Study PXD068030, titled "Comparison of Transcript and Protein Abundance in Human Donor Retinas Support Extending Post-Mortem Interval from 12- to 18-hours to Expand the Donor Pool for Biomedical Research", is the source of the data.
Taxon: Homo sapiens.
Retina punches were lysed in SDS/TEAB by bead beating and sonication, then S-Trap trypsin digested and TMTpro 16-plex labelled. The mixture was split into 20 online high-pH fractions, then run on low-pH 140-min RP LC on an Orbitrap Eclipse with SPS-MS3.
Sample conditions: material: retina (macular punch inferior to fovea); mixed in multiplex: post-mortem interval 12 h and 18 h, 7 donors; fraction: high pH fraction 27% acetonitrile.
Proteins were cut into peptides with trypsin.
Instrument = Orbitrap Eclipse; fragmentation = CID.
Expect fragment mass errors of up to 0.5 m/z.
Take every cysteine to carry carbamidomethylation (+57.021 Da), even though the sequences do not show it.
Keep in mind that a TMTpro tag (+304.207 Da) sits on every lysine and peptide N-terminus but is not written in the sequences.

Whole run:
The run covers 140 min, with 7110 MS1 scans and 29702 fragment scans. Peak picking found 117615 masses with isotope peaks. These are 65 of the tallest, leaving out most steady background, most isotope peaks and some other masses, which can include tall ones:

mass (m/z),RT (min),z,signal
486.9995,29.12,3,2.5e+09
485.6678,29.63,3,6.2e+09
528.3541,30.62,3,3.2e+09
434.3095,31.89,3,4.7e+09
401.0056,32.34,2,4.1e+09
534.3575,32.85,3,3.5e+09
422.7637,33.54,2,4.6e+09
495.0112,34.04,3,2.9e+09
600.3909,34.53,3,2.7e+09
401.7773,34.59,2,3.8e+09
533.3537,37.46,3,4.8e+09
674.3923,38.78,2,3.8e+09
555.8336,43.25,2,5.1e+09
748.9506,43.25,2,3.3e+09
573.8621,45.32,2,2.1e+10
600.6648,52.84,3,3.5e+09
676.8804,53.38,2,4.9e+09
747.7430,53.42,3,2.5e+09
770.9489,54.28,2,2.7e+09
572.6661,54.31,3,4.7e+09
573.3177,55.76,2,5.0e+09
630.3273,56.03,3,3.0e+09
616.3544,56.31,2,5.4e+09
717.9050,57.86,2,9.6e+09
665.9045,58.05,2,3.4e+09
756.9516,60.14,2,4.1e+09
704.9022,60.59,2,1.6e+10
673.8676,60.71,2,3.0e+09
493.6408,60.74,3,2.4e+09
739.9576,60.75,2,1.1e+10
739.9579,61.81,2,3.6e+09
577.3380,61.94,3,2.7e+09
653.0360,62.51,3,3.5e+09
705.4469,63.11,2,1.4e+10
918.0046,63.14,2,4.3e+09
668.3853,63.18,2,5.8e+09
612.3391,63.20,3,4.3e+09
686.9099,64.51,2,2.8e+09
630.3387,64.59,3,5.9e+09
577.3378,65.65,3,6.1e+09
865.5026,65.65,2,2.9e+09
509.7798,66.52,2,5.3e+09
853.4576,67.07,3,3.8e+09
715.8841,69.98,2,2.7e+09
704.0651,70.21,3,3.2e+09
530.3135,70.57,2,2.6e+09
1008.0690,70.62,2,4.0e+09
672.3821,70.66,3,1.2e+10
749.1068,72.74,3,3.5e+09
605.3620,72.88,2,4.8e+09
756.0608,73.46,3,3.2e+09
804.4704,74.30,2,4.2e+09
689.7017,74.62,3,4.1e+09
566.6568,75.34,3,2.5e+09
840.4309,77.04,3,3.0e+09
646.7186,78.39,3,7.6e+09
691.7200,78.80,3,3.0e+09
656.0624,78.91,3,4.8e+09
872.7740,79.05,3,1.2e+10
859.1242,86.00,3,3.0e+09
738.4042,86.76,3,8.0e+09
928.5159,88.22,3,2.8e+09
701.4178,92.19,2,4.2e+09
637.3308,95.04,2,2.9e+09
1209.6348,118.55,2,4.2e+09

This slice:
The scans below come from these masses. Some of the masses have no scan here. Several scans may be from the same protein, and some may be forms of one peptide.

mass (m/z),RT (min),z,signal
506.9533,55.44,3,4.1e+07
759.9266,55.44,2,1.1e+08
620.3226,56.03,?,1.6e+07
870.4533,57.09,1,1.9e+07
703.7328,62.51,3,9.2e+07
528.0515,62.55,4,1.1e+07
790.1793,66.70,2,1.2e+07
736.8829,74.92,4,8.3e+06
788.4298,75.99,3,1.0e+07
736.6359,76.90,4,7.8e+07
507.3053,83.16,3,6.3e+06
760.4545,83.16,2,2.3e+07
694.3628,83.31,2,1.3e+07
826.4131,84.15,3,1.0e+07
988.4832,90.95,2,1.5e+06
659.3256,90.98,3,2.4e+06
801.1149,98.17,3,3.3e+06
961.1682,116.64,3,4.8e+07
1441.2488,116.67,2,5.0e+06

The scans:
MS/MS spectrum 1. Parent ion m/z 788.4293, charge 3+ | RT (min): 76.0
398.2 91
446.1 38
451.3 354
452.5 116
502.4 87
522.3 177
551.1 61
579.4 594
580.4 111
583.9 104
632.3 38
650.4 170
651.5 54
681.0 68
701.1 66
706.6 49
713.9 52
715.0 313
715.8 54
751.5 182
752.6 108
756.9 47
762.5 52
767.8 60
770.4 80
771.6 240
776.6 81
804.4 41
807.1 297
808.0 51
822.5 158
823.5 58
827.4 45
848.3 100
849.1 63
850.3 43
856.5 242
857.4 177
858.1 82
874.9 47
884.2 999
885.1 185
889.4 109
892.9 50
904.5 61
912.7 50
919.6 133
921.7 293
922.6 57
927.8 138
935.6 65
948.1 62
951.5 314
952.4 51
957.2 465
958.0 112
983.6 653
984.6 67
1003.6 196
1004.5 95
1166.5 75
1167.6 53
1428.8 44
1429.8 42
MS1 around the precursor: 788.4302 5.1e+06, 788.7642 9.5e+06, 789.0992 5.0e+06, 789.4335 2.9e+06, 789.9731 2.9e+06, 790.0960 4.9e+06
Candidate: DINQEVYN(deam)FLATAGAK
Confidence in the match: good, 95%
Also possible: nothing close
Source protein: Aconitate hydratase, mitochondrial (ACO2, Q99798)
Peak assignments: y1 (451.3), y1 isotope (452.5), b6^2 (502.4), y2 (522.3), y3 (579.4), y3 isotope (580.4), b7^2 (583.9), y4 (650.4), y4 isotope (651.5), y10^2 (681.0), b9^2 (715.0), y5 (751.5), y5 isotope (752.6), b10-18^2 (762.5), b10^2 (771.6), y6-18 (804.4), b11^2 (807.1), y6 (822.5), y6 isotope (823.5), b13-18^2 (884.2), b5 (904.5), b14-18^2 (912.7), b14^2 (921.7), y7 (935.6), b15-18^2 (948.1), b15^2 (957.2), b6 (1003.6), b6 isotope (1004.5), b7 (1166.5), b7 isotope (1167.6), b9 (1428.8), b9 isotope (1429.8)

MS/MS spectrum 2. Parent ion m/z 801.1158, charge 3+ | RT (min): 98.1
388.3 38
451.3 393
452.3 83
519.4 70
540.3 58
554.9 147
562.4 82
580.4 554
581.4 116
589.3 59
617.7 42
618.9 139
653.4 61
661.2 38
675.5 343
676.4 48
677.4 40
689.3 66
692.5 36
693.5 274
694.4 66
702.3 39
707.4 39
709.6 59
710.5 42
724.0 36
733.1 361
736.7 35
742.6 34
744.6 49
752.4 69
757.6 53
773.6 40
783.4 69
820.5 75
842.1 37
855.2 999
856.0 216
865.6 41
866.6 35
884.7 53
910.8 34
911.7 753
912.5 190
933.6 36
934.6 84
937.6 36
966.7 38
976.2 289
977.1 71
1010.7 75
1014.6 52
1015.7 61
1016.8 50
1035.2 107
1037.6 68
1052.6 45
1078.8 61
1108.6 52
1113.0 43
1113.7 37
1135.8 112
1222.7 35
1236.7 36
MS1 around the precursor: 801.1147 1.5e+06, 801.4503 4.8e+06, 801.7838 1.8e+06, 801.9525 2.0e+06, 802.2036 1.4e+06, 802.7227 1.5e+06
Candidate: QLYQEAAQLDMLLEK
Confidence in the match: firm, 99%
Also possible: nothing close
Source protein: Flotillin-1 (FLOT1, O75955)
Peak assignments: y1 (451.3), y1 isotope (452.3), b7^2 (554.9), y2-18 (562.4), y2 (580.4), y2 isotope (581.4), b8^2 (618.9), b9^2 (675.5), y3 (693.5), y3 isotope (694.4), b10^2 (733.1), b12^2 (855.2), b13^2 (911.7), y5 (937.6), b5 (966.7), b14^2 or y14-18^2 (976.2), b6 (1037.6), y6 (1052.6), b7 (1108.6), b8 (1236.7)

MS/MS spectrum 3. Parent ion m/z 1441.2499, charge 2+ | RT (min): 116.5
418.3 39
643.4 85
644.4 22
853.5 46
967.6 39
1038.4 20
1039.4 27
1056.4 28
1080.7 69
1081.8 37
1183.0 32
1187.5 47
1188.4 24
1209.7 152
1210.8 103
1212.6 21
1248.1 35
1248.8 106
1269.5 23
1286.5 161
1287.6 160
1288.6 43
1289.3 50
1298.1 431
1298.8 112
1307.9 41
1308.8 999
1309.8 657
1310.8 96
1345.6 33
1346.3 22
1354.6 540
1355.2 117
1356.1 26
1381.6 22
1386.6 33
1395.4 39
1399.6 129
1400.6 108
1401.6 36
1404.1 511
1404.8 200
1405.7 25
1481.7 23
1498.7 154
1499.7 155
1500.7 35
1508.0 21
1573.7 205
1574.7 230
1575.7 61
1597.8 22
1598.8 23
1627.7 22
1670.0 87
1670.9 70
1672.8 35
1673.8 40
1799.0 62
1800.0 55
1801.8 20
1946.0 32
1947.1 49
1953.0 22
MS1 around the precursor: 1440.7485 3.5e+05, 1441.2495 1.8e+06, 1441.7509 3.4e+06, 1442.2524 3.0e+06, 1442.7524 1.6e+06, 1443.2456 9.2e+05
Candidate: LGPAPLNLEVPTYEFTSDDMVIVG
Confidence in the match: good, 90%
Also possible: nothing close
Source protein: Cytochrome b-c1 complex subunit Rieske, mitochondrial (UQCRFS1, P47985)
Peak assignments: b1 (418.3), b4 (643.4), b4 isotope (644.4), b6 (853.5), b7 (967.6), b8 (1080.7), b8 isotope (1081.8), b9 (1209.7), b9 isotope (1210.8), y11 (1212.6), b10 (1308.8), b10 isotope (1309.8), y14 (1573.7), y14 isotope (1574.7), b13 (1670.0), b13 isotope (1670.9), y15 (1672.8), y15 isotope (1673.8), b14 (1799.0), b14 isotope (1800.0), y16 (1801.8), b15 (1946.0)

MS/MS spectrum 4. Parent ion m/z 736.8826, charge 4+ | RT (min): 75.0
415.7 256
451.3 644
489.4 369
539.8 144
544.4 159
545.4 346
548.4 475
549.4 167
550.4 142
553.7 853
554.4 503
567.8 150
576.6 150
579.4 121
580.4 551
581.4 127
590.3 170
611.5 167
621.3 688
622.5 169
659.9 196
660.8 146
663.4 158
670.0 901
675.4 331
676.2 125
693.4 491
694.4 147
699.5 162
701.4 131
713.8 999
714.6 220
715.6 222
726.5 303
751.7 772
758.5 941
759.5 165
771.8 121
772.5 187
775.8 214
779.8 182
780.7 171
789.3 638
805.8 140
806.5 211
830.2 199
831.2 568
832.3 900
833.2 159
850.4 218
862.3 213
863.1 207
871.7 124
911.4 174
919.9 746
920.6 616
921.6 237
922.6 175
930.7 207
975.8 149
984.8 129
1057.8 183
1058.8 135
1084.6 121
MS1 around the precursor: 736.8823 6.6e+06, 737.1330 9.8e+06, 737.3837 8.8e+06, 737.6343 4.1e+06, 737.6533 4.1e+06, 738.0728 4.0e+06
Candidate: VAMSHFEPN(deam)EYIHYDLLEK
Confidence in the match: good, 90%
Also possible: nothing close
Source protein: Aconitate hydratase, mitochondrial (ACO2, Q99798)
Peak assignments: b5^2 (415.7), y1 (451.3), b6^2 (489.4), y2 (580.4), y2 isotope (581.4), y7^2 (611.5), b13^3 (621.3), b9^2 (659.9), b4-18 or b14^3 (675.4), y3 or b4 (693.4), b15^3 (713.8), y15^3 or b16^3 (751.7), b17^3 (789.3), y4 (806.5), b18^3 (832.3), y11^2 (871.7), y12^2 (919.9), y5 (921.6), y5 isotope (922.6), y13^2 (984.8), y6 (1084.6)

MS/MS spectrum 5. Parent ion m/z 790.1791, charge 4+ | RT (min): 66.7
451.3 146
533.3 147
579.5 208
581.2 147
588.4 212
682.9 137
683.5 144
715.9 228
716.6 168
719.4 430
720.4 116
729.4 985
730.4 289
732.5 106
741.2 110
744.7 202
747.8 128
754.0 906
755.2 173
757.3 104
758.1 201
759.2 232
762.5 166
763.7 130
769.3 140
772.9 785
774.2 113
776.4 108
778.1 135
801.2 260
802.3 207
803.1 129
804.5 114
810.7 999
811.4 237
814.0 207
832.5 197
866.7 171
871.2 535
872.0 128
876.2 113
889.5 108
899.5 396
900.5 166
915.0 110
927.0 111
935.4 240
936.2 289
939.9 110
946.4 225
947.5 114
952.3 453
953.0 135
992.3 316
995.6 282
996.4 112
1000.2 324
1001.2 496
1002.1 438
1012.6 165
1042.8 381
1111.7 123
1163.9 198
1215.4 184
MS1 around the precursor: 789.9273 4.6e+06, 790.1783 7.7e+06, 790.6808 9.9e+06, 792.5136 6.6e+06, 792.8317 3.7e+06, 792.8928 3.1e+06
Candidate: unassigned

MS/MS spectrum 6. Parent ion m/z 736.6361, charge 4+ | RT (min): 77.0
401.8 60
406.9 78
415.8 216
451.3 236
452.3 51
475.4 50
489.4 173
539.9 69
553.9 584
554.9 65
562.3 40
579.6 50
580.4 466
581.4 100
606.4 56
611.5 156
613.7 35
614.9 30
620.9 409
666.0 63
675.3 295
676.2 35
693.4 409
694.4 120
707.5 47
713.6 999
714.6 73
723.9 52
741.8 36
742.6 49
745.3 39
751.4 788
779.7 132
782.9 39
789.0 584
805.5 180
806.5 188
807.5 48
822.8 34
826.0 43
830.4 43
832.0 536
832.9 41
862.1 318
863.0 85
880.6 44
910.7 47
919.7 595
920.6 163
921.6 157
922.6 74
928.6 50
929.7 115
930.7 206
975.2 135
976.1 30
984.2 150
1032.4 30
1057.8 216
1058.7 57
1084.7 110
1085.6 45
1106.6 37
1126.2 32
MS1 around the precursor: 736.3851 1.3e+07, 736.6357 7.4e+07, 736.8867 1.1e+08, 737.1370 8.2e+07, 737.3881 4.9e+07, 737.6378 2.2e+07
Compared with scan 4, this peptide measures about 0.99 Da lighter. Recurring here: that scan's b18^3, y1, y2, y4, y5, y6, y7^2 and y12^2.
Candidate: VAMSHFEPNEYIHYDLLEK
Confidence in the match: firm, 99%
Also possible: nothing close
Source protein: Aconitate hydratase, mitochondrial (ACO2, Q99798)
Peak assignments: b5^2 (415.8), y1 (451.3), y1 isotope (452.3), b2 (475.4), b6^2 (489.4), b7^2 (553.9), y2-18 (562.3), y2 (580.4), y2 isotope (581.4), b3 (606.4), y7^2 (611.5), b13^3 (620.9), b14^3 or b4-18 (675.3), y3 or b4 (693.4), b15^3 (713.6), b10^2 (723.9), y15^3 or b16^3 (751.4), b17^3 (789.0), b11^2 (805.5), y4 (806.5), y4 isotope (807.5), b5 (830.4), b18^3 (832.0), b12^2 (862.1), y12^2 (919.7), y5 (921.6), y5 isotope (922.6), b13^2 (930.7), y13-18^2 (975.2), y13^2 (984.2), y14^2 (1057.8), y6 (1084.7), y6 isotope (1085.6), b7 (1106.6)

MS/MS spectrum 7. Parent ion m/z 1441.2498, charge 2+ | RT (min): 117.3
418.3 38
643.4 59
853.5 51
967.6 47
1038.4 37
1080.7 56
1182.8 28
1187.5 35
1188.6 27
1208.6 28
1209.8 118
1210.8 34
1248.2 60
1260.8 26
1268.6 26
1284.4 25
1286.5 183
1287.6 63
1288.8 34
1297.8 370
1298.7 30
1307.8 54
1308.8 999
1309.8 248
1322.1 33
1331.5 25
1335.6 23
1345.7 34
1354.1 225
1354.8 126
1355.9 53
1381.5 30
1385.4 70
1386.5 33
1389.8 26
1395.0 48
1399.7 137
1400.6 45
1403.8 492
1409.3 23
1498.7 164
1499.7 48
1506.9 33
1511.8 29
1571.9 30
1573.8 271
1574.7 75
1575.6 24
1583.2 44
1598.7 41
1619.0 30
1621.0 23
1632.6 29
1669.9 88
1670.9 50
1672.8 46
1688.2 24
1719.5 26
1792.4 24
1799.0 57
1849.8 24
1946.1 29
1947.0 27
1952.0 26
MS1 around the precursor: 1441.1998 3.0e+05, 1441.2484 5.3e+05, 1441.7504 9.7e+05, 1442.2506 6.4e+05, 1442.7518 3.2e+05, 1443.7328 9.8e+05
Same precursor as scan 3. Shared peaks include scan 3's b8, b9, b10, b13, b14, b15, y14 and y15.
Candidate: LGPAPLNLEVPTYEFTSDDMVIVG
Confidence in the match: good, 90%
Also possible: nothing close
Source protein: Cytochrome b-c1 complex subunit Rieske, mitochondrial (UQCRFS1, P47985)
Peak assignments: b1 (418.3), b4 (643.4), b6 (853.5), b7 (967.6), b8 (1080.7), b9 (1209.8), b9 isotope (1210.8), b10 (1308.8), b10 isotope (1309.8), b12 (1506.9), y14 (1573.8), y14 isotope (1574.7), b13 (1669.9), b13 isotope (1670.9), y15 (1672.8), b14 (1799.0), b15 (1946.1), b15 isotope (1947.0)

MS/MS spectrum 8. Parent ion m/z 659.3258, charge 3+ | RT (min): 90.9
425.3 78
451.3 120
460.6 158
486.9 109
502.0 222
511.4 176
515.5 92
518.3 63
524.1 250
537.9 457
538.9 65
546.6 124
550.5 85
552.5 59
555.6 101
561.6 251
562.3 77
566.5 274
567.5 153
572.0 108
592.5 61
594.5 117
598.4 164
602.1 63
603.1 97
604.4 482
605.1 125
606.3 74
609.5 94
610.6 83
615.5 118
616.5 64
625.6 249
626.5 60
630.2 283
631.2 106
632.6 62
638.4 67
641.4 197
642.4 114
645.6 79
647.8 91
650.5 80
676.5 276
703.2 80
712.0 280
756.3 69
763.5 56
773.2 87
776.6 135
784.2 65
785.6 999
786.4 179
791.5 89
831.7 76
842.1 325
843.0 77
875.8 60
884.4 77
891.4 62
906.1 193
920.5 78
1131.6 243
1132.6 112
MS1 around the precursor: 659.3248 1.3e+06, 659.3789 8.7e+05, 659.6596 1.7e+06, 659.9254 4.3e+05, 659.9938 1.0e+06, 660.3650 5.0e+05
Candidate: VAMQDATAQMAM(ox)LQF
Confidence in the match: good, 90%
Also possible: nothing close
Source protein: Aconitate hydratase, mitochondrial (ACO2, Q99798)
Peak assignments: b7^2 (511.4), b8-18^2 (537.9), b10^2 (676.5), b11^2 (712.0), y6 (756.3), b12-18^2 (776.6), b12^2 (785.6), b13^2 (842.1), y7 (884.4), b14^2 (906.1), b6 (920.5)

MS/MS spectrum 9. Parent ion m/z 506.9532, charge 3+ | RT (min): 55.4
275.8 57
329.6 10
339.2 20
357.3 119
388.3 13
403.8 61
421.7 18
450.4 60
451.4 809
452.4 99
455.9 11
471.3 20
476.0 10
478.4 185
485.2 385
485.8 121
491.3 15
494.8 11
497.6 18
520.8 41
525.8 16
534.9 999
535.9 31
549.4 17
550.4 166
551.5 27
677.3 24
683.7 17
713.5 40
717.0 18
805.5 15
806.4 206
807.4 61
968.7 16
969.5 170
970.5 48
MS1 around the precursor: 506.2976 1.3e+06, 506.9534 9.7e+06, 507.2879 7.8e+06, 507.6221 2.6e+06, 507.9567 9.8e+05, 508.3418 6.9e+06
Candidate: EGWEYVK
Confidence in the match: firm, 99%
Also possible: nothing close
Source protein: MICOS complex subunit MIC13 (MICOS13, Q5XKP0)
Peak assignments: y2^2 (275.8), y3^2 (357.3), b4^2 (403.8), y1 (451.4), y1 isotope (452.4), b5^2 (485.2), b2 (491.3), b6^2 (534.9), y2 (550.4), y2 isotope (551.5), b3 (677.3), y3 (713.5), b4 (806.4), b4 isotope (807.4), b5 (969.5), b5 isotope (970.5)

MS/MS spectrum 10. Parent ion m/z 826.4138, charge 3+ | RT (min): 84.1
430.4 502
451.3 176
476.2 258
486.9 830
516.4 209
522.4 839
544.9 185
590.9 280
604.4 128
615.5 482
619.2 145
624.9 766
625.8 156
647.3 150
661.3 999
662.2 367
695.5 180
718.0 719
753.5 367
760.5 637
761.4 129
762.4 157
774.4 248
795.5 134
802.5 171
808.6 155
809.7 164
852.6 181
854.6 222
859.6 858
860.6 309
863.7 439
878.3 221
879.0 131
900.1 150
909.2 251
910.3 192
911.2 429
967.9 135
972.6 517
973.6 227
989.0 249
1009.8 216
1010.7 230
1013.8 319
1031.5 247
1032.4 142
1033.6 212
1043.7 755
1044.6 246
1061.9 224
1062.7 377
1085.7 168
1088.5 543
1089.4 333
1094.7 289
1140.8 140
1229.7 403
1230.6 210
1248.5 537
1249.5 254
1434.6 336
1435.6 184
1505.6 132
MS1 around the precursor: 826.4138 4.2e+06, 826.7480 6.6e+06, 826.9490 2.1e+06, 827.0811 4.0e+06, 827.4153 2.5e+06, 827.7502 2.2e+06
Candidate: DLGGIVLAN(deam)ACGPCIGQWDR
Confidence in the match: good, 95%
Also possible: nothing close
Source protein: Aconitate hydratase, mitochondrial (ACO2, Q99798)
Peak assignments: y3 (476.2), y8^2 (516.4), y9^2 (544.9), y4 (604.4), b10^2 (615.5), y10^2 (624.9), b4 (647.3), y5 (661.3), y5 isotope (662.2), b11^2 (695.5), y12^2 (718.0), y13^2 (753.5), b5 (760.5), b5 isotope (761.4), y6 (774.4), b14^2 (852.6), b6 or y15^2 (859.6), b15-18^2 (900.1), b15^2 (909.2), b7 (972.6), b7 isotope (973.6), y8 (1031.5), y8 isotope (1032.4), b8 (1043.7), b8 isotope (1044.6), b18-18^2 (1085.7), y9 (1088.5), y9 isotope (1089.4), b18^2 (1094.7), b10 (1229.7), b10 isotope (1230.6), y10 (1248.5), y10 isotope (1249.5), y12 (1434.6), y12 isotope (1435.6), y13 (1505.6)

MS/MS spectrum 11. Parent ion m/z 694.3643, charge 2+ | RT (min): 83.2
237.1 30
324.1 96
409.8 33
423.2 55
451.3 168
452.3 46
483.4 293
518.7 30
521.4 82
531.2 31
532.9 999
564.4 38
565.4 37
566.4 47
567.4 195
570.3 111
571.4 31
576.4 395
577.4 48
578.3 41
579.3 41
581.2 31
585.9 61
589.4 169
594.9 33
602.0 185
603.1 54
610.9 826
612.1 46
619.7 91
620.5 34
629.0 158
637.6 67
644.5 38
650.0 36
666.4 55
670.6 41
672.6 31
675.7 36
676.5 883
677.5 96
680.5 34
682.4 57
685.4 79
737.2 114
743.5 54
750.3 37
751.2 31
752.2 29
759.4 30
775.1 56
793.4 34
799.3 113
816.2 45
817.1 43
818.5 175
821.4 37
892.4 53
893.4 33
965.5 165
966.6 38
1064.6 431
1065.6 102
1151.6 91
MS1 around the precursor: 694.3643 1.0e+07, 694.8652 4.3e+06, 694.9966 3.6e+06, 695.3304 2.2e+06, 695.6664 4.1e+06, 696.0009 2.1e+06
Candidate: NAVTQFVSSM
Confidence in the match: firm, 99%
Also possible: nothing close
Source protein: Cytochrome b-c1 complex subunit Rieske, mitochondrial (UQCRFS1, P47985) (or a close relative)
Peak assignments: y2 (237.1), y3 (324.1), y4 (423.2), y5 (570.3), b3 (589.4), parent-18^2 (685.4), y7 (799.3), b5 (818.5), b6 (965.5), b6 isotope (966.6), b7 (1064.6), b7 isotope (1065.6), b8 (1151.6)

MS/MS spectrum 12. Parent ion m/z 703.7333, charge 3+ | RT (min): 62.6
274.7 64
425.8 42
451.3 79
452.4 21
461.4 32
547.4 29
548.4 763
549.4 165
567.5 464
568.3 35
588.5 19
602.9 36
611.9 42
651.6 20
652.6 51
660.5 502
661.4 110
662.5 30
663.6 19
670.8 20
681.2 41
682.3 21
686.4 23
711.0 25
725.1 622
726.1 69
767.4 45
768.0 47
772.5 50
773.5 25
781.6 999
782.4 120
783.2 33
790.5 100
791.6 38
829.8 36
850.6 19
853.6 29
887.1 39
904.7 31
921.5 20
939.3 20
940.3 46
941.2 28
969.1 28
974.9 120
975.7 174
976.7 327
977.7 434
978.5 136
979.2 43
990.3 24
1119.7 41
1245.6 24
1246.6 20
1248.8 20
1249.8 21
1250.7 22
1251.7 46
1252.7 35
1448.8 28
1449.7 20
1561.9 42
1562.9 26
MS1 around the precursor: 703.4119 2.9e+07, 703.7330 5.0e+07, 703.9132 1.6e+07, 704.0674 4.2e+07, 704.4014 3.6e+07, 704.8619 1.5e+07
Candidate: FRLEAPDADELPK
Confidence in the match: firm, 99%
Also possible: nothing close
Source protein: Aconitate hydratase, mitochondrial (ACO2, Q99798)
Peak assignments: y2^2 (274.7), b4^2 (425.8), y1 (451.3), b5^2 (461.4), y2 (548.4), y2 isotope (549.4), b7^2 (567.5), b8^2 (602.9), b9^2 (660.5), y3 (661.4), y3 isotope (662.5), b10^2 (725.1), b11^2 (781.6), y4 (790.5), y4 isotope (791.6), b4 (850.6), b5 (921.5), y6 (976.7), b10 (1448.8), b10 isotope (1449.7), b11 (1561.9), b11 isotope (1562.9)

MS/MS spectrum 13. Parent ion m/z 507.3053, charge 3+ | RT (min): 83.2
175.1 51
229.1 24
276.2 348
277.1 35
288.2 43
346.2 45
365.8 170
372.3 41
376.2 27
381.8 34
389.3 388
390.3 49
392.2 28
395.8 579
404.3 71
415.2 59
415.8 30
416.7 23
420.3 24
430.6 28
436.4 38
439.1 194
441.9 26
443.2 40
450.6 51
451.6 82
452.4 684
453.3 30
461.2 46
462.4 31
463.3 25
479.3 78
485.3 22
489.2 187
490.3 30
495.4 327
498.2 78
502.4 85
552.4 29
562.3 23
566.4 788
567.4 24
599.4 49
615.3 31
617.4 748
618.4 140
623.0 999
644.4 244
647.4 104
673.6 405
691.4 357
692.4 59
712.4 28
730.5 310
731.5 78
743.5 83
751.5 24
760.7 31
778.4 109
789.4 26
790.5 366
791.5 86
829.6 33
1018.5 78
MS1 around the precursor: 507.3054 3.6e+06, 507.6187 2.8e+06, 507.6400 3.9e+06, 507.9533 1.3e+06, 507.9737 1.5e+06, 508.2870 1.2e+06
Candidate: VTGEVLDILTR
Confidence in the match: firm, 99%
Also possible: nothing close
Source protein: Flotillin-1 (FLOT1, O75955)
Peak assignments: y1 (175.1), y2 (276.2), y6^2 (365.8), y3-17 (372.3), y3 (389.3), y3 isotope (390.3), b5^2 (395.8), b1 (404.3), y7^2 (415.2), b6^2 (452.4), y4-17 (485.3), y4 (502.4), b3 (562.3), b8^2 (566.4), y5-18 (599.4), y5 (617.4), y5 isotope (618.4), b9^2 (623.0), b10^2 (673.6), b4 (691.4), b4 isotope (692.4), y6-18 (712.4), y6 (730.5), y6 isotope (731.5), b5 (790.5), b5 isotope (791.5), y7 (829.6), b7 (1018.5)

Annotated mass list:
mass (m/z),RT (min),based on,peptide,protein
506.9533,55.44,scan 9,EGWEYVK,MICOS13
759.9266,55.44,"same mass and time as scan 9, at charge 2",EGWEYVK,MICOS13
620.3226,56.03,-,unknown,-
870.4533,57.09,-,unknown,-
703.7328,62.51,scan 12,FRLEAPDADELPK,ACO2
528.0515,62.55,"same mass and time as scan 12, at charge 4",FRLEAPDADELPK,ACO2
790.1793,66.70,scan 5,unknown,-
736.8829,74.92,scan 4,VAMSHFEPN(deam)EYIHYDLLEK,ACO2
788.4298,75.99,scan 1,DINQEVYN(deam)FLATAGAK,ACO2
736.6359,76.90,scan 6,VAMSHFEPNEYIHYDLLEK,ACO2
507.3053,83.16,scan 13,VTGEVLDILTR,FLOT1
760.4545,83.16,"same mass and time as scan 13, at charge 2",VTGEVLDILTR,FLOT1
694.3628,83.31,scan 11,NAVTQFVSSM,UQCRFS1 (or a close relative)
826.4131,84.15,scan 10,DLGGIVLAN(deam)ACGPCIGQWDR,ACO2
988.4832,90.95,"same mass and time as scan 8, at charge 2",VAMQDATAQMAM(ox)LQF,ACO2
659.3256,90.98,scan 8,VAMQDATAQMAM(ox)LQF,ACO2
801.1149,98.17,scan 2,QLYQEAAQLDMLLEK,FLOT1
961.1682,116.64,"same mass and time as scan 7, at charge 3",LGPAPLNLEVPTYEFTSDDMVIVG,UQCRFS1
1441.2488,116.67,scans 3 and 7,LGPAPLNLEVPTYEFTSDDMVIVG,UQCRFS1

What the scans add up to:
- Scans 1, 4, 6, 8, 10 and 12: 5 peptides of Aconitate hydratase, mitochondrial (ACO2, Q99798). These scans cover residues 32-50, 96-110, 145-160, 438-457 and 522-534 of its 780 residues.
- Scans 2 and 13: 2 peptides of Flotillin-1 (FLOT1, O75955). These scans cover residues 346-360 and 393-403 of its 427 residues.
- Scans 3, 7 and 11: 2 peptides of Cytochrome b-c1 complex subunit Rieske, mitochondrial (UQCRFS1, P47985). These scans cover residues 131-140 and 251-274 of its 274 residues. 1 of the peptides could also come from a close relative.